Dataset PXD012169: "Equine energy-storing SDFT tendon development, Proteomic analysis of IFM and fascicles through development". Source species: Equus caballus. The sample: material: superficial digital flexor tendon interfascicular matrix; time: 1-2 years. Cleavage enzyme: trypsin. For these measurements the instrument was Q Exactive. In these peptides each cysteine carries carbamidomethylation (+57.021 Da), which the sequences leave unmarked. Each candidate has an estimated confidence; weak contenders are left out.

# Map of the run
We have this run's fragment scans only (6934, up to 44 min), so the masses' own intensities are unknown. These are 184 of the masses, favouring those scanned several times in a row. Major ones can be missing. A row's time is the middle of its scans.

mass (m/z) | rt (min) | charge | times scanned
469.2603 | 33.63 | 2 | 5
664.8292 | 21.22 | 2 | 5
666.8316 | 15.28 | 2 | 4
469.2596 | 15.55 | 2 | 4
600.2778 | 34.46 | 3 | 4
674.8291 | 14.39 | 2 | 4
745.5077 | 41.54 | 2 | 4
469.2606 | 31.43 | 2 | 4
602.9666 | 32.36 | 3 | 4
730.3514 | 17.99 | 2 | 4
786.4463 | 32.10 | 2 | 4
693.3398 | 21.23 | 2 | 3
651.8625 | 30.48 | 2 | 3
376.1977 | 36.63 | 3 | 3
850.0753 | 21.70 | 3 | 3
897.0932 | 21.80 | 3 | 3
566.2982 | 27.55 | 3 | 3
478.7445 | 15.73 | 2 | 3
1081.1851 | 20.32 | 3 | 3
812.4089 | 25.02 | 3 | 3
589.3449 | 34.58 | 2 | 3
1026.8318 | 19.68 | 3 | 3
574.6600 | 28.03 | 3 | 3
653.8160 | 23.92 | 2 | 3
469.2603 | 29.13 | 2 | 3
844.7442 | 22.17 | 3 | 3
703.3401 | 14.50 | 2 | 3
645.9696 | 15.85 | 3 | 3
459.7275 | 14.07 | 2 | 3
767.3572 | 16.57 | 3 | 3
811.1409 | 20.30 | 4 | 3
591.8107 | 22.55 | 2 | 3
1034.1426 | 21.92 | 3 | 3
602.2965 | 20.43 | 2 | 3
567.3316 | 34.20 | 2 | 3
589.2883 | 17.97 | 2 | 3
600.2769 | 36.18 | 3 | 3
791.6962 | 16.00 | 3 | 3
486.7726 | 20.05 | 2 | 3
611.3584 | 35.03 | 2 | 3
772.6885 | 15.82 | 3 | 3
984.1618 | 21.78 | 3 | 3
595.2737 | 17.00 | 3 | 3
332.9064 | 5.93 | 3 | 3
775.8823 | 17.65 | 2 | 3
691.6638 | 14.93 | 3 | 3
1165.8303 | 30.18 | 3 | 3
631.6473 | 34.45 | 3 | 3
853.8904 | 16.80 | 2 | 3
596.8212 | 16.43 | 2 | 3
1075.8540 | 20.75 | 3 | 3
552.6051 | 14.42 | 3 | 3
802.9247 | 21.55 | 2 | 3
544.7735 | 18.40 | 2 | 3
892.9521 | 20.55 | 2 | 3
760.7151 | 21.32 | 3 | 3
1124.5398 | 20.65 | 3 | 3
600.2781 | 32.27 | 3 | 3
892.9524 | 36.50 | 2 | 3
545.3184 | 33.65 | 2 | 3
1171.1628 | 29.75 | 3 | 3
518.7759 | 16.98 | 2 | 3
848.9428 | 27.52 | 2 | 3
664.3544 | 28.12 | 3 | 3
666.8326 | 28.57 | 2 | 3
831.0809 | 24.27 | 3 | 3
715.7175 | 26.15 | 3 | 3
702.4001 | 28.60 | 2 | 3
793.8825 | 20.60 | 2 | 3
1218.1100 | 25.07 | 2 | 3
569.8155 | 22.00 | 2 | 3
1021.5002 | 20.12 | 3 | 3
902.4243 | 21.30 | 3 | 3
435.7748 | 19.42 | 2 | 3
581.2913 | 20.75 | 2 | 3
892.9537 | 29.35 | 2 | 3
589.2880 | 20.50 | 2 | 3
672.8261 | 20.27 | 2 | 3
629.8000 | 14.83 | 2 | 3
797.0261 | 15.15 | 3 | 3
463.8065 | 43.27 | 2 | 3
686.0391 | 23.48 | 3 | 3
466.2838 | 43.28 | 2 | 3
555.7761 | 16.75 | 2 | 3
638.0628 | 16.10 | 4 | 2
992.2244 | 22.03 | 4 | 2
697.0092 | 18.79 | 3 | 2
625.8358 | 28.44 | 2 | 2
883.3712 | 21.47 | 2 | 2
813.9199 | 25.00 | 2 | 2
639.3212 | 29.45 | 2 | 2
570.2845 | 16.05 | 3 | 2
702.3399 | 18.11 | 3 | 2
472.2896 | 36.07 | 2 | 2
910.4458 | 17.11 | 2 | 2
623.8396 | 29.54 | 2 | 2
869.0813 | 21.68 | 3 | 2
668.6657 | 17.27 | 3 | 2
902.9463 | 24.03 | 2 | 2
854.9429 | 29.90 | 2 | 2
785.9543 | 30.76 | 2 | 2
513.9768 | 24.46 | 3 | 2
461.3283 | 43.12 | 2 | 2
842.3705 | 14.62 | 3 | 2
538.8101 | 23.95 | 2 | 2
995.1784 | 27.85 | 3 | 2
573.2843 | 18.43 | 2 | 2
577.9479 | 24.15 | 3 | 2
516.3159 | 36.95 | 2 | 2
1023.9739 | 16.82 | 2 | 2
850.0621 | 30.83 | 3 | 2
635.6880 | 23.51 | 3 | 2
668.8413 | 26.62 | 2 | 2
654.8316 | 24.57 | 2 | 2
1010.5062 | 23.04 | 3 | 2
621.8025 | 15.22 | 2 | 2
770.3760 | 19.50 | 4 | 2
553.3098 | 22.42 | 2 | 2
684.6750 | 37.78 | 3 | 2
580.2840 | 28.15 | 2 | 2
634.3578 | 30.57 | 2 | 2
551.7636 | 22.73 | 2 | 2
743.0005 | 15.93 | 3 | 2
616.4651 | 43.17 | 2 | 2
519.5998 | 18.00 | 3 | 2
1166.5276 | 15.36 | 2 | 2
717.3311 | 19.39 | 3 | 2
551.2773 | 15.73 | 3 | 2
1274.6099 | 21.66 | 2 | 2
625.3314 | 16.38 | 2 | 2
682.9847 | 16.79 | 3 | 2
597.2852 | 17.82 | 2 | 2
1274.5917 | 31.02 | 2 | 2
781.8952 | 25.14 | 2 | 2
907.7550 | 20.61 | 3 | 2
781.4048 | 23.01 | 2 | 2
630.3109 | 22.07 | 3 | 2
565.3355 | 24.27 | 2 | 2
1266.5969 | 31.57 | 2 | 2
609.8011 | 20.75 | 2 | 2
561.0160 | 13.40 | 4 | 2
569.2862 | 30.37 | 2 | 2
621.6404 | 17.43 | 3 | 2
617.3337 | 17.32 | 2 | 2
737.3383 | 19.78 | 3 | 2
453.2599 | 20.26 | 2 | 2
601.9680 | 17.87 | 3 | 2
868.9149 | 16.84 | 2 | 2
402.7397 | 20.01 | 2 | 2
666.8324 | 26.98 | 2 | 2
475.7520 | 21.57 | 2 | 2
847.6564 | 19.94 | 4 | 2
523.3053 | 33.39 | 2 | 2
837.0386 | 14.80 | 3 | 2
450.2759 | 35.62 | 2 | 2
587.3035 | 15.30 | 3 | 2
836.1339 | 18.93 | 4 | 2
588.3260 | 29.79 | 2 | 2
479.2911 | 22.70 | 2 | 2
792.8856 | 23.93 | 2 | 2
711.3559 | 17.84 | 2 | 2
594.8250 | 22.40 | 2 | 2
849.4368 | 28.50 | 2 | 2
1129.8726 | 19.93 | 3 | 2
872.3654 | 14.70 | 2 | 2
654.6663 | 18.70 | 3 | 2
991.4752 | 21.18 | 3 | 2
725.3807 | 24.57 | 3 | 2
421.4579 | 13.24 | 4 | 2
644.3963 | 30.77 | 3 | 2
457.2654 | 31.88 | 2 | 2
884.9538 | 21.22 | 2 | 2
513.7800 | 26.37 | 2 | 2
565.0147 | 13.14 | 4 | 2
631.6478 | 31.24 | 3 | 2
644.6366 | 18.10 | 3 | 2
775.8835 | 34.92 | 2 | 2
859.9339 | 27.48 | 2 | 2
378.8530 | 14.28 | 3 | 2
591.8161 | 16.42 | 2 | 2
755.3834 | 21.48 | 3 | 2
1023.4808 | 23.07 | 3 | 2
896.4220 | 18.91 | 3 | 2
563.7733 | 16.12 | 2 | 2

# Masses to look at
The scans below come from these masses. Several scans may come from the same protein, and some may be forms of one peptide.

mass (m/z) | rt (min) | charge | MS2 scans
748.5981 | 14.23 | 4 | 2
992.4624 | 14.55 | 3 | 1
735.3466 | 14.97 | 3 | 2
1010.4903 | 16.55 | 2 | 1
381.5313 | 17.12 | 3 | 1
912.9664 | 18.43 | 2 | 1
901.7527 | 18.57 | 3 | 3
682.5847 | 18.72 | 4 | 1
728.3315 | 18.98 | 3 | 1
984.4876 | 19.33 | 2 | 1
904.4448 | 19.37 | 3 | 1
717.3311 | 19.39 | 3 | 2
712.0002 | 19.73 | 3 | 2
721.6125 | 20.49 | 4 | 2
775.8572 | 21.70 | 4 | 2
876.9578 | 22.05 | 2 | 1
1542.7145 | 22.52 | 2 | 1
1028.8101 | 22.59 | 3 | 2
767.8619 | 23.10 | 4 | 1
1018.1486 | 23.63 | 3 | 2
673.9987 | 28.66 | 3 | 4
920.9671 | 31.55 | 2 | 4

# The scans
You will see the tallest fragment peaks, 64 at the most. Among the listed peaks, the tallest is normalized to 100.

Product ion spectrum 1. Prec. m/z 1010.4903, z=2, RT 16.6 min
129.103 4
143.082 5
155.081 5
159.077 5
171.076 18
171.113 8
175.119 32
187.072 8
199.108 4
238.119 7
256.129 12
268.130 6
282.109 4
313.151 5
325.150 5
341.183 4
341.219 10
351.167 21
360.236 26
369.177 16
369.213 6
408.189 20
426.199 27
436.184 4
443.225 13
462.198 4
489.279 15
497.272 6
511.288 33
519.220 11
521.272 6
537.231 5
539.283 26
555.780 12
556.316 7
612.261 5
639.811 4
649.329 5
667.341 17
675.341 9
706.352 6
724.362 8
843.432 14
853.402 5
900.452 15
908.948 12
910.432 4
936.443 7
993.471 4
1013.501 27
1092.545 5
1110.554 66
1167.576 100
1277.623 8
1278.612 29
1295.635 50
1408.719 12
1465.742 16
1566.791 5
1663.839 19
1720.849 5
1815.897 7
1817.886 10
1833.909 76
Rank 1: GEP[Oxidation]GPTGIQGPP[Oxidation]GPAGEEGKR (90%)
Source protein: Collagen type I alpha 1 chain (COL1A1, A0A9L0RB71)
What each peak is:
int. P[Oxidation]G-CO 143.082
int. GP 155.081
a2 159.077
int. P[Oxidation]G 171.076
int. GI 171.113
y1 175.119
b2 187.072
int. PT 199.108
int. GPT-H2O 238.119
int. GPT 256.129
int. P[Oxidation]GP 268.130
b3-H2O 282.109
int. GPTG 313.151
int. GPP[Oxidation]G 325.150
y3 360.236
int. P[Oxidation]GPT 369.177
int. PTGI 369.213
int. P[Oxidation]GPTG 426.199
b5-H2O 436.184
y4 489.279
int. PTGIQ 497.272
b6-H2O 537.231
int. P[Oxidation]GPTGI 539.283
y11 2+ 555.780
b7 612.261
y13-NH3 2+ 639.811
y6 675.341
y15-H2O 2+ 724.362
y8 843.432
b9 853.402
y9 900.452
y19-NH3 2+ 908.948
b10 910.432
y10 1013.501
y11-H2O 1092.545
y11 1110.554
y12 1167.576
y13-H2O 1277.623
y13-NH3 1278.612
y13 1295.635
y14 1408.719
y15 1465.742
y16 1566.791
y17 1663.839
y18 1720.849
y19-H2O 1815.897
y19 1833.909

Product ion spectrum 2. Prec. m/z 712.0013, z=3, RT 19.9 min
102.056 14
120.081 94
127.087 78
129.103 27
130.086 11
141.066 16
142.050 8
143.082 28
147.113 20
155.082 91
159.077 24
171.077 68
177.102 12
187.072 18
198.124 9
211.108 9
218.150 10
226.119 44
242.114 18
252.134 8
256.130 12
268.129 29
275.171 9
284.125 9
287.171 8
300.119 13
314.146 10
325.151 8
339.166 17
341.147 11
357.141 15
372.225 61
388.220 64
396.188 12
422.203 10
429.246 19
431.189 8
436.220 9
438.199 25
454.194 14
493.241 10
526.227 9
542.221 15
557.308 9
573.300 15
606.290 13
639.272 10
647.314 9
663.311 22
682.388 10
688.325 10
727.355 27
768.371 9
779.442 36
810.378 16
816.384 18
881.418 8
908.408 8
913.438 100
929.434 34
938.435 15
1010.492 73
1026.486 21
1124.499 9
Rank 1: GEP[Oxidation]GPP[Oxidation]GPAGFAGPPGADGQP[Oxidation]GAK (60%); or anything else (40%)
Source protein: Collagen type I alpha 1 chain (COL1A1, A0A9L0RB71), if the peptide is right
What each peak is:
imm(E) 102.056
imm(F) 120.081
y1-H2O 129.103
y1-NH3 130.086
y1 147.113
a2 159.077
b2 187.072
y2 218.150
int. GPA 226.119
int. P[Oxidation]GA 242.114
int. GPP 252.134
int. P[Oxidation]GP 268.129
y3 275.171
b3 300.119
int. GPP[Oxidation]G 325.151
int. P[Oxidation]GPA 339.166
int. PGAD 341.147
b4 357.141
y4 388.220
int. P[Oxidation]GPAG 396.188
int. PP[Oxidation]GPA 436.220
int. P[Oxidation]GPP[Oxidation]G 438.199
b5 454.194
int. PP[Oxidation]GPAG 493.241
int. PGADGQ 526.227
y6 573.300
y15-NH3 2+ 663.311
y7 688.325
y9 816.384
y10 913.438
y11 1010.492
b13 1124.499

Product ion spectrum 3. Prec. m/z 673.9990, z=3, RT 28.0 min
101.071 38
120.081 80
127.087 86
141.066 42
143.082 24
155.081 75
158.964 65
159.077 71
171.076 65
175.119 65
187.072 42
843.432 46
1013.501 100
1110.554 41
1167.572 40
Rank 1: GEP[Oxidation]GPTGIQGPP[Oxidation]GPAGEEGKR (35%); or anything else (65%)
Source protein: Collagen type I alpha 1 chain (COL1A1, A0A9L0RB71), if the peptide is right
What each peak is:
imm(Q) 101.071
int. GP-CO 127.087
int. P[Oxidation]G-CO 143.082
int. GP 155.081
a2 159.077
int. P[Oxidation]G 171.076
y1 175.119
b2 187.072
y8 843.432
y10 1013.501
y11 1110.554
y12 1167.572

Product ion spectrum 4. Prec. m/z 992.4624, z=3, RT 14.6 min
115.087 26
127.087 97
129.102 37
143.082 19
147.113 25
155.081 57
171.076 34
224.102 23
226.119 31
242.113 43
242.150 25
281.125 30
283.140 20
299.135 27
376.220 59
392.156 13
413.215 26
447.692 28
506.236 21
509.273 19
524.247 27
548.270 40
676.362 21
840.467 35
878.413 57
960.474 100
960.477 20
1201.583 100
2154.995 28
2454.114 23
Rank 1: GPSGPQGP[Oxidation]SGPP[Oxidation]GPKGNSGEP[Oxidation]GAP[Oxidation]GNKGDTGAK (10%); or GPSGPQGPSGP[Oxidation]P[Oxidation]GPKGNSGEP[Oxidation]GAP[Oxidation]GNKGDTGAK (10%); or GPSGPQGPSGPP[Oxidation]GP[Oxidation]KGNSGEP[Oxidation]GAP[Oxidation]GNKGDTGAK (10%); or anything else (70%)
The doubt is over which residue is modified.
Source protein: Collagen type I alpha 1 chain (COL1A1, A0A9L0RB71), if the peptide is right
What each peak is (first sequence):
a2 127.087
y1-H2O 129.102
int. GP[Oxidation]-CO 143.082
y1 147.113
b2 155.081
int. GP[Oxidation] 171.076
b3-H2O 224.102
int. PQ 226.119
b3 242.113
b4-H2O 281.125
int. GPQ 283.140
b4 299.135
y4 376.220
int. P[Oxidation]GNK 413.215
b6-H2O 506.236
b6 524.247
y6 548.270
y7 676.362
y19-H2O 2+ 878.413
y10 960.474
y13 1201.583

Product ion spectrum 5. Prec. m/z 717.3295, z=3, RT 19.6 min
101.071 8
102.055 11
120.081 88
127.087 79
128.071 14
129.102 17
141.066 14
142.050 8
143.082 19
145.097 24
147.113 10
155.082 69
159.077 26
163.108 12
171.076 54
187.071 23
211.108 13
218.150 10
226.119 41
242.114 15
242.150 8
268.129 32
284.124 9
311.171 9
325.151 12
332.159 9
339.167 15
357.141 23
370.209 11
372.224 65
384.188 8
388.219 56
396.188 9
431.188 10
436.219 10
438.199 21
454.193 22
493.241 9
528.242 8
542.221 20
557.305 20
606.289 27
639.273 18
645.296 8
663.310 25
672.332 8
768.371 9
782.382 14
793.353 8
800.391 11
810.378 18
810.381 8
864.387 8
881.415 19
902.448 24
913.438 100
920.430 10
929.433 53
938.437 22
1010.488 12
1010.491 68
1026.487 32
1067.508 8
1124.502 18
Rank 1: GEP[Oxidation]GPP[Oxidation]GP[Oxidation]AGFAGPP[Oxidation]GADGQPGAK (20%); or GEP[Oxidation]GPP[Oxidation]GPAGFAGP[Oxidation]P[Oxidation]GADGQPGAK (15%); or anything else (65%)
The doubt is over which residue is modified.
Source protein: Collagen type I alpha 1 chain (COL1A1, A0A9L0RB71), if the peptide is right
What each peak is (first sequence):
imm(Q) 101.071
imm(E) 102.055
imm(F) 120.081
y1-H2O 129.102
y1 147.113
a2 159.077
b2 187.071
y2 218.150
int. AGP 226.119
int. GP[Oxidation]A 242.114
int. P[Oxidation]GP 268.129
int. P[Oxidation]GP[Oxidation] 284.124
int. GPP[Oxidation]G 325.151
int. AGPP[Oxidation] 339.167
b4 357.141
y4 372.224
int. P[Oxidation]GPP[Oxidation]G 438.199
b5 454.193
int. P[Oxidation]GADGQ 542.221
y6 557.305
y15-NH3 2+ 663.310
y7 672.332
y9-H2O 782.382
y9 800.391
y10 913.438
y11 1010.491
y12 1067.508

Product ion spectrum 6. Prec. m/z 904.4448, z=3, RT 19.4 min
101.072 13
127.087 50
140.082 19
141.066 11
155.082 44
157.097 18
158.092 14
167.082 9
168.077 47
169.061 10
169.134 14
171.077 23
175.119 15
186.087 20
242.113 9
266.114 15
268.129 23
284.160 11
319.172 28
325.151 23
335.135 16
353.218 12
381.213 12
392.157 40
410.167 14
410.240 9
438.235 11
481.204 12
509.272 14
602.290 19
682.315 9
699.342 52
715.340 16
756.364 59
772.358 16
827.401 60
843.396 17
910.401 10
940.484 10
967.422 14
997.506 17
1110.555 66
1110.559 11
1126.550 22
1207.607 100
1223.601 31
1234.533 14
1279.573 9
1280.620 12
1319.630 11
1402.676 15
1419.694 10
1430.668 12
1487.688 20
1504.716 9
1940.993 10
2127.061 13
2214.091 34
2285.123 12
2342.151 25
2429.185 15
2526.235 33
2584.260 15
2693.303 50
Rank 1: QGPSGASGERGPP[Oxidation]GPVGPP[Oxidation]GLAGPPGESGR (65%); or anything else (35%)
Source protein: Collagen type I alpha 1 chain (COL1A1, A0A9L0RB71), if the peptide is right
What each peak is:
a1 101.072
int. GP-CO 127.087
int. GP 155.082
int. VG 157.097
a2 158.092
b2-H2O 168.077
b2-NH3 169.061
int. P[Oxidation]G 171.077
y1 175.119
b2 186.087
int. GPS 242.113
b3-NH3 266.114
int. GPP[Oxidation] 268.129
int. P[Oxidation]GL 284.160
y3 319.172
int. GPP[Oxidation]G 325.151
int. PP[Oxidation]GL 381.213
b5-NH3 410.167
b6-NH3 481.204
int. PP[Oxidation]GLAG 509.272
y6 602.290
y7-NH3 682.315
y7 699.342
b16-H2O 2+ 715.340
y8 756.364
y9 827.401
b10-NH3 910.401
y10 940.484
b11-NH3 967.422
y11 997.506
y12 1110.555
y13 1207.607
b16-NH3 1430.668
b17-NH3 1487.688
b17 1504.716
y21 1940.993
y23 2127.061
y24 2214.091
y25 2285.123
y26 2342.151
y27 2429.185
y28 2526.235

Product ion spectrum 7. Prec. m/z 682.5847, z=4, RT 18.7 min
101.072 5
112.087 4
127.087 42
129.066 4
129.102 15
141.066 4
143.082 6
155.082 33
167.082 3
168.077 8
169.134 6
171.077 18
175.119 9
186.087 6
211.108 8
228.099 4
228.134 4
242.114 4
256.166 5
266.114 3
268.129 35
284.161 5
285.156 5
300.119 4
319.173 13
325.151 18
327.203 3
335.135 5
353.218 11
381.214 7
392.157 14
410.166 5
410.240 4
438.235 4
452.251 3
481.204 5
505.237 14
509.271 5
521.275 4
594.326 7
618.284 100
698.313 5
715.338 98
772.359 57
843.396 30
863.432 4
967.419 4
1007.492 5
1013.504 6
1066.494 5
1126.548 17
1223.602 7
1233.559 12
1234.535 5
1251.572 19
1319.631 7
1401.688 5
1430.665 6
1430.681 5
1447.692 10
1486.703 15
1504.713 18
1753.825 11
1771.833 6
Rank 1: QGPSGASGERGPP[Oxidation]GPVGPP[Oxidation]GLAGPP[Oxidation]GESGR (35%); or anything else (65%)
Source protein: Collagen type I alpha 1 chain (COL1A1, A0A9L0RB71), if the peptide is right
What each peak is:
a1 101.072
imm(R-NH3) 112.087
int. GP-CO 127.087
int. GA 129.066
int. P[Oxidation]G-CO 143.082
int. GP 155.082
b2-H2O 168.077
int. P[Oxidation]G 171.077
y1 175.119
b2 186.087
int. PP[Oxidation] 211.108
int. GPS 242.114
b3-NH3 266.114
int. GPP[Oxidation] 268.129
int. P[Oxidation]GL 284.161
int. P[Oxidation]GE 300.119
y3 319.173
int. GPP[Oxidation]G 325.151
int. PP[Oxidation]GL 381.214
b5-NH3 410.166
int. PP[Oxidation]GLA 452.251
b6-NH3 481.204
y5 505.237
int. PP[Oxidation]GLAG 509.271
int. PP[Oxidation]GPVG 521.275
y6 618.284
y7-NH3 698.313
y7 715.338
y8 772.359
y9 843.396
y19-H2O 2+ 863.432
b11-NH3 967.419
y11 1013.504
y12 1126.548
y13 1223.602
b14-H2O 1233.559
b14-NH3 1234.535
b14 1251.572
b16-NH3 1430.665
b16 1447.692
b17-H2O 1486.703
b17 1504.713
b20-H2O 1753.825
b20 1771.833

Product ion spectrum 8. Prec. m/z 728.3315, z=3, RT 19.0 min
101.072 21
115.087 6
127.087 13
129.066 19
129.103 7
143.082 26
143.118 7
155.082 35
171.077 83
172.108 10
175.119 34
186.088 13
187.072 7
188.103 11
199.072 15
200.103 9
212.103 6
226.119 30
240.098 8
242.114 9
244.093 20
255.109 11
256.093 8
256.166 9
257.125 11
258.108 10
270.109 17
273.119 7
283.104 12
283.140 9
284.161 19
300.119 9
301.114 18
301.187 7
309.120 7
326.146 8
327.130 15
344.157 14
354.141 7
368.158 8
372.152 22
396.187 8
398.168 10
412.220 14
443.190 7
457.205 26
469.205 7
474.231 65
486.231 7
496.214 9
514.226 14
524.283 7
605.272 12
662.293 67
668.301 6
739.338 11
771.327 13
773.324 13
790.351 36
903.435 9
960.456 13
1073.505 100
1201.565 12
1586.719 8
Rank 1: GDAGAPGAP[Oxidation]GSQGAP[Oxidation]GLQGMP[Oxidation]GER (65%); or GDAGAP[Oxidation]GAPGSQGAP[Oxidation]GLQGMP[Oxidation]GER (5%); or anything else (30%)
The doubt is over which residue is modified.
Source protein: Collagen type I alpha 1 chain (COL1A1, A0A9L0RB71), if the peptide is right
What each peak is (first sequence):
imm(Q) 101.072
int. PG-CO 127.087
int. AG 129.066
int. P[Oxidation]G-CO 143.082
int. PG 155.082
int. P[Oxidation]G 171.077
y1 175.119
int. QG 186.088
int. DA 187.072
int. AGA 200.103
int. GAP 226.119
int. P[Oxidation]GS-H2O 240.098
int. GAP[Oxidation] 242.114
b3 244.093
int. QGA 257.125
int. P[Oxidation]GS 258.108
a4 273.119
b4-H2O 283.104
int. GAPG 283.140
int. P[Oxidation]GL 284.161
int. P[Oxidation]GE 300.119
b4 301.114
y3-NH3 344.157
b5-H2O 354.141
b5 372.152
int. PGAP[Oxidation]G 396.187
int. P[Oxidation]GLQ 412.220
int. P[Oxidation]GSQG 443.190
y4-NH3 457.205
b6 469.205
y4 474.231
int. P[Oxidation]GSQGA 514.226
y5 605.272
y6 662.293
y7-NH3 773.324
y7 790.351
y8 903.435
y9 960.456
y10 1073.505
y12 1201.565
y16 1586.719

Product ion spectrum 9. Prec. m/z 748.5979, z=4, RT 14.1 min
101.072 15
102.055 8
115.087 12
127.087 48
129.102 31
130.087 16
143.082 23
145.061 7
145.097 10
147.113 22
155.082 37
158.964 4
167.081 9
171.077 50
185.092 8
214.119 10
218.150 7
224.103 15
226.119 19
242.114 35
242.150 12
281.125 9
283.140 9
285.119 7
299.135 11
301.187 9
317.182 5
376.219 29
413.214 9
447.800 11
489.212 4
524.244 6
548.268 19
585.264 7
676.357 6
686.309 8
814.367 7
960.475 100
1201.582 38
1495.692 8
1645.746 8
Rank 1: GPSGPQGP[Oxidation]SGPP[Oxidation]GP[Oxidation]KGNSGEP[Oxidation]GAP[Oxidation]GNKGDTGAK (10%); or GPSGPQGPSGP[Oxidation]P[Oxidation]GP[Oxidation]KGNSGEP[Oxidation]GAP[Oxidation]GNKGDTGAK (10%); or GPSGPQGP[Oxidation]SGP[Oxidation]P[Oxidation]GPKGNSGEP[Oxidation]GAP[Oxidation]GNKGDTGAK (10%); or anything else (70%)
The doubt is over which residue is modified.
Source protein: Collagen type I alpha 1 chain (COL1A1, A0A9L0RB71), if the peptide is right
What each peak is (first sequence):
imm(Q) 101.072
imm(E) 102.055
a2 127.087
y1-H2O 129.102
y1-NH3 130.087
int. GP[Oxidation]-CO 143.082
int. SG 145.061
y1 147.113
b2 155.082
int. PS-H2O 167.081
int. GP[Oxidation] 171.077
int. PS 185.092
a3 214.119
y2 218.150
b3-H2O 224.103
int. PQ 226.119
b3 242.114
int. P[Oxidation]K 242.150
b4-H2O 281.125
int. GPQ 283.140
int. P[Oxidation]GN 285.119
b4 299.135
y4 376.219
int. P[Oxidation]KGN 413.214
b6 524.244
y6 548.268
int. P[Oxidation]GNKGD 585.264
y7 676.357
y18-H2O 2+ 814.367
y10 960.475
y13 1201.582
y18 1645.746

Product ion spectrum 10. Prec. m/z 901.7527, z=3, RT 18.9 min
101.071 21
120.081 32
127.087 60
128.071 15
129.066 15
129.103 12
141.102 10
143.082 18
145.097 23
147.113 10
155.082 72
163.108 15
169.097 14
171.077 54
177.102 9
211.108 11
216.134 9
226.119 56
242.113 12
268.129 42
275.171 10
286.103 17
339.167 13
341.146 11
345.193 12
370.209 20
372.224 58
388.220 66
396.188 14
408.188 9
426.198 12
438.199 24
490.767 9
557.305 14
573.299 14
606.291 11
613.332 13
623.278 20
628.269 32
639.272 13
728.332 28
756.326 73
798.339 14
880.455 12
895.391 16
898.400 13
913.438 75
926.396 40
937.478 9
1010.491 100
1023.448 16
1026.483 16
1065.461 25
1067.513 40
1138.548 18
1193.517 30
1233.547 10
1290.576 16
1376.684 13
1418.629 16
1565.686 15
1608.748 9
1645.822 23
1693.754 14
Rank 1: GAP[Oxidation]GDRGEP[Oxidation]GPP[Oxidation]GPAGFAGPPGADGQP[Oxidation]GAK (65%); or GAP[Oxidation]GDRGEP[Oxidation]GPP[Oxidation]GPAGFAGPP[Oxidation]GADGQPGAK (10%); or anything else (25%)
The doubt is over which residue is modified.
Source protein: Collagen type I alpha 1 chain (COL1A1, A0A9L0RB71), if the peptide is right
What each peak is (first sequence):
a2 101.071
imm(F) 120.081
int. GP-CO 127.087
b2 129.066
y1-H2O 129.103
int. PA-CO 141.102
int. P[Oxidation]G-CO 143.082
y1 147.113
int. GP 155.082
int. PA 169.097
int. P[Oxidation]G 171.077
int. PP[Oxidation] 211.108
int. GPA 226.119
b3 242.113
int. P[Oxidation]GP 268.129
y3 275.171
int. P[Oxidation]GD 286.103
int. P[Oxidation]GPA 339.167
int. PGAD 341.146
y4-H2O 370.209
y4 388.220
int. P[Oxidation]GPAG 396.188
int. P[Oxidation]GPP[Oxidation]G 438.199
y6 573.299
int. P[Oxidation]GDRGE 628.269
a8 728.332
b8 756.326
a10 898.400
y10 913.438
b10 926.396
y11 1010.491
b11 1023.448
y12 1067.513
y13 1138.548
b13 1193.517
b14 1290.576
b16 1418.629
b17 1565.686
b19 1693.754

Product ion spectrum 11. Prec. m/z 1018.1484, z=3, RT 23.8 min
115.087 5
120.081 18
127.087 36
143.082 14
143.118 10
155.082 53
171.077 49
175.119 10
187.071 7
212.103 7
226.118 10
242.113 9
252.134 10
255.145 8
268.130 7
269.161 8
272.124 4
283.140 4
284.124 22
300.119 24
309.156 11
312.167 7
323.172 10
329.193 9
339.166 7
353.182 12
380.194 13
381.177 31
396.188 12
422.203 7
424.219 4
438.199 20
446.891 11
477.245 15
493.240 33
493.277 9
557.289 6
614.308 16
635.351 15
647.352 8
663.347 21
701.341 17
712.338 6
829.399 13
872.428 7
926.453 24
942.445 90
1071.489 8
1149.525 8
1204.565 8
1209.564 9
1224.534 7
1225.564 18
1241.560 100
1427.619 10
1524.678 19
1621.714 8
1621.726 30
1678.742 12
Rank 1: GLP[Oxidation]GPPGAPGPQGFQGPPGEP[Oxidation]GEP[Oxidation]GASGPMGPR (30%); or GLPGPP[Oxidation]GAPGPQGFQGPPGEP[Oxidation]GEP[Oxidation]GASGPMGPR (5%); or anything else (65%)
The doubt is over which residue is modified.
Source protein: Collagen type I alpha 1 chain (COL1A1, A0A9L0RB71), if the peptide is right
What each peak is (first sequence):
imm(F) 120.081
int. GP-CO 127.087
int. P[Oxidation]G-CO 143.082
a2 143.118
int. GP 155.082
int. P[Oxidation]G 171.077
y1 175.119
int. GE 187.071
int. PQ 226.118
int. P[Oxidation]GA 242.113
int. GPP 252.134
y2-NH3 255.145
int. P[Oxidation]GP 268.130
int. GPQ 283.140
int. PGE 284.124
int. GEP[Oxidation] 300.119
int. GPPG 309.156
y3-NH3 312.167
b4-H2O 323.172
y3 329.193
int. PGPQ 380.194
int. PPGE 381.177
int. P[Oxidation]GPPG 422.203
int. PPGAPG 477.245
int. P[Oxidation]GPPGA 493.240
y5 557.289
y6 614.308
a8 635.351
b8 663.347
y7 701.341
y9 829.399
y10 942.445
y11 1071.489
y13-NH3 1224.534
y13 1241.560
y15 1427.619
y16 1524.678
y17 1621.726
y18 1678.742

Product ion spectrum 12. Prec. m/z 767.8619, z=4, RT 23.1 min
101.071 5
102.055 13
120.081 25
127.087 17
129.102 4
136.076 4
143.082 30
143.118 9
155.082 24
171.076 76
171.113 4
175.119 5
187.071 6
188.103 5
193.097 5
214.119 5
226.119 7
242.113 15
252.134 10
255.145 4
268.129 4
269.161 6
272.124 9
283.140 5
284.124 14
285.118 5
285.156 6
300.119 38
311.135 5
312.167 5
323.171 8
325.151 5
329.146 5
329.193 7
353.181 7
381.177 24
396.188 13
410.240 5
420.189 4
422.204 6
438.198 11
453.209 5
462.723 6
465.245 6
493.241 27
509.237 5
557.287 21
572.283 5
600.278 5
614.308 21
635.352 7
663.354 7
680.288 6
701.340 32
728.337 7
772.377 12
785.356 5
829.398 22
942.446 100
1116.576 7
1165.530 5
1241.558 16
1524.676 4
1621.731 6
Rank 1: GLP[Oxidation]GPPGAP[Oxidation]GPQGFQGPP[Oxidation]GEPGEP[Oxidation]GASGPMGPR (25%); or GLPGP[Oxidation]PGAP[Oxidation]GPQGFQGPPGEP[Oxidation]GEP[Oxidation]GASGPMGPR (5%); or anything else (70%)
The doubt is over which residue is modified.
Source protein: Collagen type I alpha 1 chain (COL1A1, A0A9L0RB71), if the peptide is right
What each peak is (first sequence):
imm(Q) 101.071
imm(E) 102.055
imm(F) 120.081
a2 143.118
b2 171.113
y1 175.119
int. PGA 226.119
int. GAP[Oxidation] 242.113
int. GPP 252.134
y2-NH3 255.145
int. P[Oxidation]GP 268.129
int. GPQ 283.140
int. GEP 284.124
int. P[Oxidation]GE 300.119
y3-NH3 312.167
b4-H2O 323.171
int. GPP[Oxidation]G 325.151
int. P[Oxidation]GAS 329.146
y3 329.193
int. P[Oxidation]GPQ 396.188
int. P[Oxidation]GPPG 422.204
int. P[Oxidation]GPQG 453.209
y10-H2O 2+ 462.723
int. P[Oxidation]GPPGA 493.241
y5 557.287
int. P[Oxidation]GPQGF 600.278
y6 614.308
y7 701.340
y8 772.377
y9 829.398
y10 942.446
y16 1524.676
y17 1621.731

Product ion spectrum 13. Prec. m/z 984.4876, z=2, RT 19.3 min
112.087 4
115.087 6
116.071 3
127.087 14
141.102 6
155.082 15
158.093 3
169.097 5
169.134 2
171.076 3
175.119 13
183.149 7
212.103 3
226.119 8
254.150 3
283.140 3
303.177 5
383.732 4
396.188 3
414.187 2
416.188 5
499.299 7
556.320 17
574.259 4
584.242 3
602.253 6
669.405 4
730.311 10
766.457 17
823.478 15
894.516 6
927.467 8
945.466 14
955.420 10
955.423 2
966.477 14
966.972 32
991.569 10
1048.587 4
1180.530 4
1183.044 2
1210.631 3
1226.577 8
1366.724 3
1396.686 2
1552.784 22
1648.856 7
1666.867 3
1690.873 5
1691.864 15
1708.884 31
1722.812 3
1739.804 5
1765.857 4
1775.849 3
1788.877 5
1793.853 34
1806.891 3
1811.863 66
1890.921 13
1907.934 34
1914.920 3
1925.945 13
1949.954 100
Rank 1: no confident match

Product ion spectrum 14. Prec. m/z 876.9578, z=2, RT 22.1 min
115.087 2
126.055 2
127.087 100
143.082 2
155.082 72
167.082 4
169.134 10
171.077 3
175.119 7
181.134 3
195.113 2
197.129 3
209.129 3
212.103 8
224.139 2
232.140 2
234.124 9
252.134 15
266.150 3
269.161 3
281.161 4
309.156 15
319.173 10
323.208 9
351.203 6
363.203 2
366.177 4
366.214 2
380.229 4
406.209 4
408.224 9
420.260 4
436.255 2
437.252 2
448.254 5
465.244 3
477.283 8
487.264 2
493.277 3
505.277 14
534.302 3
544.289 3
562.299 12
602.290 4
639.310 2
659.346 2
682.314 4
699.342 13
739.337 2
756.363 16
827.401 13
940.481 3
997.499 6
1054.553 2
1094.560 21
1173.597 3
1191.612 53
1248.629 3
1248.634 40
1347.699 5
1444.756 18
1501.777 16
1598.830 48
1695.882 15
Rank 1: GPPGPVGPPGLAGPPGESGR (99%)
Source protein: Collagen type I alpha 1 chain (COL1A1, A0A9L0RB71)
What each peak is:
a2 127.087
b2 155.082
int. PV-CO 169.134
y1 175.119
int. PP 195.113
int. PV 197.129
a3 224.139
y2 232.140
b3-H2O 234.124
b3 252.134
a4 281.161
b4 309.156
y3 319.173
int. PGPV 351.203
b5 406.209
int. PGPVG 408.224
int. PPGLA 436.255
int. PPGPV 448.254
a6 477.283
b6-H2O 487.264
int. PPGLAG 493.277
b6 505.277
a7 534.302
b7-H2O 544.289
b7 562.299
y6 602.290
b8 659.346
y7-NH3 682.314
y7 699.342
y8-NH3 739.337
y8 756.363
y9 827.401
y10 940.481
y11 997.499
y12 1094.560
y13-H2O 1173.597
y13 1191.612
y14 1248.634
y15 1347.699
y16 1444.756
y17 1501.777
y18 1598.830
y19 1695.882

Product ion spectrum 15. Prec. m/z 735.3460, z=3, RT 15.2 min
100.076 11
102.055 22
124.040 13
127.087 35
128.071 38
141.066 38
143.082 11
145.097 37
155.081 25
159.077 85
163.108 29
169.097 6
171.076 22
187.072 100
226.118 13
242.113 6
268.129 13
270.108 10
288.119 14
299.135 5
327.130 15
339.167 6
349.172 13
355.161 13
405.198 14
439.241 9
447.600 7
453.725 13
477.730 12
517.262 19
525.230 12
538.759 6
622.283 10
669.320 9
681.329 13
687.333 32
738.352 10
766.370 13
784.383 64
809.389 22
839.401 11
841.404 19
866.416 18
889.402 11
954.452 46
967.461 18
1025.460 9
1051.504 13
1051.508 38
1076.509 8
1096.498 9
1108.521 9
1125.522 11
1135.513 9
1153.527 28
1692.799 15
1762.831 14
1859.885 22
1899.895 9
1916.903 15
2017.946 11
Rank 1: no reliable match

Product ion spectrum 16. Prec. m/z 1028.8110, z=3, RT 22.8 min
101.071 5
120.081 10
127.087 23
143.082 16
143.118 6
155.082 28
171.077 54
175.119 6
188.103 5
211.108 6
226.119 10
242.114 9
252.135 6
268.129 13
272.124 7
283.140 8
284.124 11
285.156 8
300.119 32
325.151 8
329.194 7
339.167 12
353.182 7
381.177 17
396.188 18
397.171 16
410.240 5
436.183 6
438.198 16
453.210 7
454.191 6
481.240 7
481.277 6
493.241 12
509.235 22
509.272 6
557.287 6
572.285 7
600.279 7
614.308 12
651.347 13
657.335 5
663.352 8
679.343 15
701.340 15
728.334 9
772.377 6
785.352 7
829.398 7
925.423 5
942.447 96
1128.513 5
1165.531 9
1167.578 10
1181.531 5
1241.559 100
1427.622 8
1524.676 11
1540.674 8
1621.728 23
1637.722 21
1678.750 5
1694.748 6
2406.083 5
Rank 1: GLP[Oxidation]GPP[Oxidation]GAP[Oxidation]GPQGFQGPPGEP[Oxidation]GEP[Oxidation]GASGPMGPR (20%); or GLP[Oxidation]GPP[Oxidation]GAPGPQGFQGPP[Oxidation]GEP[Oxidation]GEP[Oxidation]GASGPMGPR (15%); or anything else (65%)
The doubt is over which residue is modified.
Source protein: Collagen type I alpha 1 chain (COL1A1, A0A9L0RB71), if the peptide is right
What each peak is (first sequence):
imm(Q) 101.071
imm(F) 120.081
a2 143.118
y1 175.119
int. P[Oxidation]GA 242.114
int. GPP 252.135
int. P[Oxidation]GP 268.129
int. GPQ 283.140
int. PGE 284.124
int. GEP[Oxidation] 300.119
int. GPP[Oxidation]G 325.151
y3 329.194
int. PP[Oxidation]GA 339.167
int. P[Oxidation]GPP[Oxidation] 381.177
int. P[Oxidation]GPQ 396.188
int. PGEP[Oxidation] 397.171
int. P[Oxidation]GPP[Oxidation]G 438.198
int. P[Oxidation]GPQG 453.210
int. PGEP[Oxidation]G 454.191
int. P[Oxidation]GPP[Oxidation]GA 509.235
y5 557.287
int. P[Oxidation]GPQGF 600.279
y6 614.308
a8 651.347
b8 679.343
y7 701.340
y8 772.377
y9 829.398
y10-NH3 925.423
y10 942.447
y12 1128.513
y13 1241.559
y15 1427.622
y16 1524.676
y17 1621.728
y18 1678.750
y25 2406.083

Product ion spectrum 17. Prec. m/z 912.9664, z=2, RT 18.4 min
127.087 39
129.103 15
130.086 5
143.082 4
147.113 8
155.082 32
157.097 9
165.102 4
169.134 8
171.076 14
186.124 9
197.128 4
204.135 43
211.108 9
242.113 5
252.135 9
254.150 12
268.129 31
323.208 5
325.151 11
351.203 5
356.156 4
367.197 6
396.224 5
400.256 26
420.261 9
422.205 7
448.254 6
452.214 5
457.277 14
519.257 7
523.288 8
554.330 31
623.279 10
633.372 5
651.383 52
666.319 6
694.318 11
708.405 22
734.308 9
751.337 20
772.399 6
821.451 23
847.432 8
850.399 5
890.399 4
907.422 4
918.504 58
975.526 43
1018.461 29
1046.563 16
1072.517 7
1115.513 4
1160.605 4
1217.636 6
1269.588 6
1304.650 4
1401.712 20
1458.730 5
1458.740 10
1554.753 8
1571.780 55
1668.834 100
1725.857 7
Rank 1: VGPP[Oxidation]GPSGNAGPP[Oxidation]GPPGPVGK (90%)
Source protein: Collagen type I alpha 1 chain (COL1A1, A0A9L0RB71)
What each peak is:
int. GP-CO 127.087
a2 129.103
y1-NH3 130.086
int. P[Oxidation]G-CO 143.082
y1 147.113
int. GP 155.082
b2 157.097
int. PV-CO 169.134
int. P[Oxidation]G 171.076
y2-H2O 186.124
int. PV 197.128
y2 204.135
int. PP[Oxidation] 211.108
int. GPS 242.113
int. GPP 252.135
b3 254.150
int. GPP[Oxidation] 268.129
int. GPP[Oxidation]G 325.151
int. PGPV 351.203
int. PSGN 356.156
b4 367.197
y4 400.256
int. P[Oxidation]GPPG 422.205
int. PPGPV 448.254
int. PP[Oxidation]GPS 452.214
y5 457.277
int. PP[Oxidation]GPPG 519.257
y6 554.330
y7 651.383
y8 708.405
y9 821.451
b10 850.399
b11-NH3 890.399
b11 907.422
y10 918.504
y11 975.526
y12 1046.563
y13 1160.605
y14 1217.636
y15 1304.650
y16 1401.712
y17 1458.730
y18-NH3 1554.753
y18 1571.780
y19 1668.834
y20 1725.857

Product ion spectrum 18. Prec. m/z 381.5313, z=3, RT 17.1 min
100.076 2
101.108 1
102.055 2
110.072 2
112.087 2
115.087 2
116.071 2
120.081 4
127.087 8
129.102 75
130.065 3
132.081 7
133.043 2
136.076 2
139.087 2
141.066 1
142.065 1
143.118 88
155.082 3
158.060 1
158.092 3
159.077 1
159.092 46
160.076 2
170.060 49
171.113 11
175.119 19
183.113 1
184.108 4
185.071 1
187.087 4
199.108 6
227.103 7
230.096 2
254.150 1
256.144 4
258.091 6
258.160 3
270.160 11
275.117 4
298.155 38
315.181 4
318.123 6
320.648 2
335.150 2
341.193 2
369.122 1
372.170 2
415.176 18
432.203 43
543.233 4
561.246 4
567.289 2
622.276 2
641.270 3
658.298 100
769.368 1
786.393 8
Rank 1: AVWKPEPCR (99%)
Source protein: Collagen type I alpha 1 chain (COL1A1, A0A9L0RB71)
What each peak is:
imm(K) 101.108
imm(E) 102.055
imm(R-NH3) 112.087
imm(C(cam)) 133.043
a2 143.118
y1-NH3 158.092
imm(W) 159.092
b2 171.113
y1 175.119
int. PE-CO 199.108
int. PE 227.103
int. PC-CO 230.096
int. PC 258.091
int. WK 315.181
y2-NH3 318.123
y5-H2O 2+ 320.648
y2 335.150
y3-NH3 415.176
y3 432.203
y4-H2O 543.233
y4 561.246
y5-NH3 641.270
y5 658.298
y6-NH3 769.368
y6 786.393

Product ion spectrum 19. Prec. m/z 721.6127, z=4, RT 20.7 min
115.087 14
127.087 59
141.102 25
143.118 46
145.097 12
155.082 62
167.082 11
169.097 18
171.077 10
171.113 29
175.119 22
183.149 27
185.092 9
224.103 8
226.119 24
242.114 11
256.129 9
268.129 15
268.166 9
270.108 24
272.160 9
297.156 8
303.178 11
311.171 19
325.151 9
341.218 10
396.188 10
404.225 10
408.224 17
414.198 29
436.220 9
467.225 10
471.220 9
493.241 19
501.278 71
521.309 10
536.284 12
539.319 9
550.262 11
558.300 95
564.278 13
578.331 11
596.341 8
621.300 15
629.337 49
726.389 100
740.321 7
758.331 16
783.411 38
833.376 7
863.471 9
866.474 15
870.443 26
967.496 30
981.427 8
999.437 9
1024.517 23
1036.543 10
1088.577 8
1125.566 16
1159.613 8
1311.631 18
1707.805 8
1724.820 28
Rank 1: GLTGPIGPP[Oxidation]GPAGAP[Oxidation]GDKGETGPSGPAGPTGAR (65%); or anything else (35%)
Source protein: Collagen type I alpha 1 chain (COL1A1, A0A9L0RB71), if the peptide is right
What each peak is:
int. GP-CO 127.087
int. PA-CO 141.102
a2 143.118
int. GP 155.082
int. PA 169.097
int. P[Oxidation]G 171.077
b2 171.113
y1 175.119
int. AP[Oxidation] 185.092
int. GPA 226.119
int. GAP[Oxidation] 242.114
int. TGP 256.129
int. GPP[Oxidation] 268.129
int. GPI 268.166
b3 272.160
int. PAGA 297.156
y3 303.178
b4-H2O 311.171
int. GPP[Oxidation]G 325.151
int. P[Oxidation]GPAG 396.188
y4 404.225
b5-H2O 408.224
int. P[Oxidation]GDK 414.198
int. PP[Oxidation]GPA 436.220
int. P[Oxidation]GPAGA 467.225
int. P[Oxidation]GDKG 471.220
int. PP[Oxidation]GPAG 493.241
y5 501.278
b6-H2O 521.309
b6 539.319
y6 558.300
b7-H2O 578.331
b7 596.341
y7 629.337
y8 726.389
y9 783.411
b10 863.471
y10 870.443
y11 967.496
y12 1024.517
b13 1088.577
y13 1125.566
b14 1159.613
y15 1311.631
y19-NH3 1707.805
y19 1724.820

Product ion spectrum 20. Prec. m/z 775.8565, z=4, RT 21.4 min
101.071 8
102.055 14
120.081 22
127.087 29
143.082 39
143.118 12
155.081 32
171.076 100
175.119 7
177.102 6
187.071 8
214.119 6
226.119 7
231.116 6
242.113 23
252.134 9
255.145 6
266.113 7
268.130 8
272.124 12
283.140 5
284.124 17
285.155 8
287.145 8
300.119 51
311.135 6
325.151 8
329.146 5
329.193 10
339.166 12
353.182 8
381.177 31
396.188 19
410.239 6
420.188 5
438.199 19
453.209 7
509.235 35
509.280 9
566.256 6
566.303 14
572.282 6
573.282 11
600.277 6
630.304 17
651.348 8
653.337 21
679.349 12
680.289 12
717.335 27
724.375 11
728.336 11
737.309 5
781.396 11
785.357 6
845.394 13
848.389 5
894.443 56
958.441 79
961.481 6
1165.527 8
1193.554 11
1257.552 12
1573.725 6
Rank 1: GLP[Oxidation]GPP[Oxidation]GAP[Oxidation]GPQGFQGPPGEP[Oxidation]GEP[Oxidation]GASGP[Oxidation]MGPR (10%); or GLP[Oxidation]GPP[Oxidation]GAPGPQGFQGPP[Oxidation]GEP[Oxidation]GEP[Oxidation]GASGP[Oxidation]MGPR (10%); or GLP[Oxidation]GPP[Oxidation]GAP[Oxidation]GPQGFQGPPGEP[Oxidation]GEP[Oxidation]GASGPM[Oxidation]GPR (10%); or anything else (70%)
The doubt is over which residue is modified.
Source protein: Collagen type I alpha 1 chain (COL1A1, A0A9L0RB71), if the peptide is right
What each peak is (first sequence):
imm(Q) 101.071
imm(E) 102.055
imm(F) 120.081
a2 143.118
y1 175.119
int. P[Oxidation]GA 242.113
int. GPP 252.134
y2-NH3 255.145
int. PGE-H2O 266.113
int. P[Oxidation]GP 268.130
int. GPQ 283.140
int. PGE 284.124
y5 2+ 287.145
int. GEP[Oxidation] 300.119
int. GPP[Oxidation]G 325.151
int. P[Oxidation]GAS 329.146
y3 329.193
int. PP[Oxidation]GA 339.166
int. P[Oxidation]GPP[Oxidation] 381.177
int. P[Oxidation]GPQ 396.188
int. P[Oxidation]GPP[Oxidation]G 438.199
int. P[Oxidation]GPQG 453.209
int. P[Oxidation]GPP[Oxidation]GA 509.235
y5 573.282
int. P[Oxidation]GPQGF 600.277
y6 630.304
y7 717.335
y9 845.394
y10 958.441
y13 1257.552

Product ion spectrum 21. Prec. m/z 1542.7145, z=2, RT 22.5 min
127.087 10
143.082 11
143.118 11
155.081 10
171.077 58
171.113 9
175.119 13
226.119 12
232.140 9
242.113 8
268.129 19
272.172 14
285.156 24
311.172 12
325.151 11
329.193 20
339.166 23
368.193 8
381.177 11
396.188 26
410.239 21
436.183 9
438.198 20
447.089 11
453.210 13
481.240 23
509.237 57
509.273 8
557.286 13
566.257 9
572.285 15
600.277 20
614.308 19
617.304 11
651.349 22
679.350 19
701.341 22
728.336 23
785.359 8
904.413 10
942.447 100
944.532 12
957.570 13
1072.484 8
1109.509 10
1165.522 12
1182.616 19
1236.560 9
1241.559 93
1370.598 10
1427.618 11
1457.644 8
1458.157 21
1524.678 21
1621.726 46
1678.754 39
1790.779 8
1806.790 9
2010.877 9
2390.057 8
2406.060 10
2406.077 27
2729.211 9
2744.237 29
Rank 1: GLP[Oxidation]GPP[Oxidation]GAP[Oxidation]GPQGFQGPPGEP[Oxidation]GEP[Oxidation]GASGPMGPR (70%); or GLP[Oxidation]GP[Oxidation]PGAP[Oxidation]GPQGFQGPPGEP[Oxidation]GEP[Oxidation]GASGPMGPR (5%); or anything else (25%)
The doubt is over which residue is modified.
Source protein: Collagen type I alpha 1 chain (COL1A1, A0A9L0RB71), if the peptide is right
What each peak is (first sequence):
int. GP-CO 127.087
int. P[Oxidation]G-CO 143.082
a2 143.118
int. GP 155.081
int. P[Oxidation]G 171.077
b2 171.113
y1 175.119
int. PQ 226.119
int. P[Oxidation]GA 242.113
int. P[Oxidation]GP 268.129
y2 272.172
int. GPP[Oxidation]G 325.151
y3 329.193
int. PP[Oxidation]GA 339.166
int. P[Oxidation]GPP[Oxidation] 381.177
int. P[Oxidation]GPQ 396.188
int. P[Oxidation]GPP[Oxidation]G 438.198
int. P[Oxidation]GPQG 453.210
int. P[Oxidation]GPP[Oxidation]GA 509.237
y5 557.286
int. P[Oxidation]GPQGF 600.277
y6 614.308
y7 701.341
y10 942.447
y23-H2O 2+ 1109.509
y13 1241.559
y14 1370.598
y15 1427.618
y31 2+ 1457.644
y31 2+ isotope 1458.157
y16 1524.678
y17 1621.726
y18 1678.754
y19 1806.790
y25 2406.077
y29 2744.237

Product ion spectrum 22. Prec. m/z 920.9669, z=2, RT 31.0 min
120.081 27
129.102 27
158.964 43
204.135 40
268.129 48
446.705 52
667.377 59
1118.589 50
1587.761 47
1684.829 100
Rank 1: VGPP[Oxidation]GPSGNAGPP[Oxidation]GPP[Oxidation]GPVGK (25%); or anything else (75%)
Source protein: Collagen type I alpha 1 chain (COL1A1, A0A9L0RB71), if the peptide is right
What each peak is:
a2 129.102
y2 204.135
int. GPP[Oxidation] 268.129
y7 667.377
y18 1587.761
y19 1684.829

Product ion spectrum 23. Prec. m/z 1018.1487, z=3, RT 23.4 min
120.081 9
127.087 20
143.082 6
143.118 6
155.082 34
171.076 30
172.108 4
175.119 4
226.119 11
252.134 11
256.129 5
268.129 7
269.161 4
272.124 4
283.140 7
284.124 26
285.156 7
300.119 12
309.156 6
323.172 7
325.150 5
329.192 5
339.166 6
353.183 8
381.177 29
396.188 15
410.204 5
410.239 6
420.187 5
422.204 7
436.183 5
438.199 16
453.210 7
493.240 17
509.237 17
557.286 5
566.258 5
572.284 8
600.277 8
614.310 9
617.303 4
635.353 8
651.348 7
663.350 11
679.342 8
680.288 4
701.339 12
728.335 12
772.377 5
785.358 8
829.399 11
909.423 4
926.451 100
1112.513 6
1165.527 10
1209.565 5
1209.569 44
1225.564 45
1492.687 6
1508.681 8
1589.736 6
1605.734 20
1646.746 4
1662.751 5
Rank 1: GLP[Oxidation]GPP[Oxidation]GAPGPQGFQGPPGEP[Oxidation]GEPGASGPMGPR (20%); or GLP[Oxidation]GPPGAP[Oxidation]GPQGFQGPPGEP[Oxidation]GEPGASGPMGPR (15%); or anything else (65%)
The doubt is over which residue is modified.
Source protein: Collagen type I alpha 1 chain (COL1A1, A0A9L0RB71), if the peptide is right
What each peak is (first sequence):
imm(F) 120.081
a2 143.118
y1 175.119
int. GAP 226.119
int. PGP 252.134
int. P[Oxidation]GP 268.129
int. GPQ 283.140
int. PGE 284.124
int. GEP[Oxidation] 300.119
int. GPPG 309.156
b4-H2O 323.172
int. GPP[Oxidation]G 325.150
y3 329.192
int. PP[Oxidation]GA 339.166
int. P[Oxidation]GPP[Oxidation] 381.177
int. P[Oxidation]GAPG 396.188
int. P[Oxidation]GPP[Oxidation]G 438.199
int. PP[Oxidation]GAPG 493.240
int. P[Oxidation]GPP[Oxidation]GA 509.237
y5 557.286
y6 614.310
a8 651.348
b8 679.342
y7 701.339
y8 772.377
y9 829.399
y10-NH3 909.423
y10 926.451
y12 1112.513
y13 1225.564
y16 1508.681
y17 1605.734
y18 1662.751

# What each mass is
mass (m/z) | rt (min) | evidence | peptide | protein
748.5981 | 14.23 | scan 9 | GPSGPQGP[Oxidation]SGPP[Oxidation]GP[Oxidation]KGNSGEP[Oxidation]GAP[Oxidation]GNKGDTGAK (only a guess) | COL1A1, if the peptide is right
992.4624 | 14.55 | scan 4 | GPSGPQGP[Oxidation]SGPP[Oxidation]GPKGNSGEP[Oxidation]GAP[Oxidation]GNKGDTGAK (only a guess) | COL1A1, if the peptide is right
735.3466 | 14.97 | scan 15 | unlabelled | -
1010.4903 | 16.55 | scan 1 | GEP[Oxidation]GPTGIQGPP[Oxidation]GPAGEEGKR | COL1A1
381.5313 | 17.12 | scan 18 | AVWKPEPCR | COL1A1
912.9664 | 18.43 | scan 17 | VGPP[Oxidation]GPSGNAGPP[Oxidation]GPPGPVGK | COL1A1
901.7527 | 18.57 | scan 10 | GAP[Oxidation]GDRGEP[Oxidation]GPP[Oxidation]GPAGFAGPPGADGQP[Oxidation]GAK (uncertain) | COL1A1, if the peptide is right
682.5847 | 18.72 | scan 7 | QGPSGASGERGPP[Oxidation]GPVGPP[Oxidation]GLAGPP[Oxidation]GESGR (only a guess) | COL1A1, if the peptide is right
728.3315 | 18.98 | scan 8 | GDAGAPGAP[Oxidation]GSQGAP[Oxidation]GLQGMP[Oxidation]GER (uncertain) | COL1A1, if the peptide is right
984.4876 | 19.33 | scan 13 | unlabelled | -
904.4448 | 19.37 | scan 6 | QGPSGASGERGPP[Oxidation]GPVGPP[Oxidation]GLAGPPGESGR (uncertain) | COL1A1, if the peptide is right
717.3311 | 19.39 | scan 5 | GEP[Oxidation]GPP[Oxidation]GP[Oxidation]AGFAGPP[Oxidation]GADGQPGAK (only a guess) | COL1A1, if the peptide is right
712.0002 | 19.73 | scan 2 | GEP[Oxidation]GPP[Oxidation]GPAGFAGPPGADGQP[Oxidation]GAK (uncertain) | COL1A1, if the peptide is right
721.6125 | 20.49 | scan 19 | GLTGPIGPP[Oxidation]GPAGAP[Oxidation]GDKGETGPSGPAGPTGAR (uncertain) | COL1A1, if the peptide is right
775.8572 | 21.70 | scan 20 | GLP[Oxidation]GPP[Oxidation]GAP[Oxidation]GPQGFQGPPGEP[Oxidation]GEP[Oxidation]GASGP[Oxidation]MGPR (only a guess) | COL1A1, if the peptide is right
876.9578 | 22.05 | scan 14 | GPPGPVGPPGLAGPPGESGR | COL1A1
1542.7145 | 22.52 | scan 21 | GLP[Oxidation]GPP[Oxidation]GAP[Oxidation]GPQGFQGPPGEP[Oxidation]GEP[Oxidation]GASGPMGPR (uncertain) | COL1A1, if the peptide is right
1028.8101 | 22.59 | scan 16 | GLP[Oxidation]GPP[Oxidation]GAP[Oxidation]GPQGFQGPPGEP[Oxidation]GEP[Oxidation]GASGPMGPR (only a guess) | COL1A1, if the peptide is right
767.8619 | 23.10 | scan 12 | GLP[Oxidation]GPPGAP[Oxidation]GPQGFQGPP[Oxidation]GEPGEP[Oxidation]GASGPMGPR (only a guess) | COL1A1, if the peptide is right
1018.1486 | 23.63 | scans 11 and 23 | GLP[Oxidation]GPPGAPGPQGFQGPPGEP[Oxidation]GEP[Oxidation]GASGPMGPR (only a guess) | COL1A1, if the peptide is right
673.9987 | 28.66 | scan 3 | GEP[Oxidation]GPTGIQGPP[Oxidation]GPAGEEGKR (only a guess) | COL1A1, if the peptide is right
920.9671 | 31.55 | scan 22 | VGPP[Oxidation]GPSGNAGPP[Oxidation]GPP[Oxidation]GPVGK (only a guess) | COL1A1, if the peptide is right

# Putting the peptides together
- Scans 1, 14, 17 and 18: 4 peptides of Collagen type I alpha 1 chain (COL1A1, A0A9L0RB71). These scans cover residues 43-51, 440-460, 874-894 and 986-1005 of its 1455 residues. Scans 2, 3, 4, 5, 6, 7, 8, 9, 10, 11, 12, 16, 19, 20, 21, 22 and 23 may belong here too.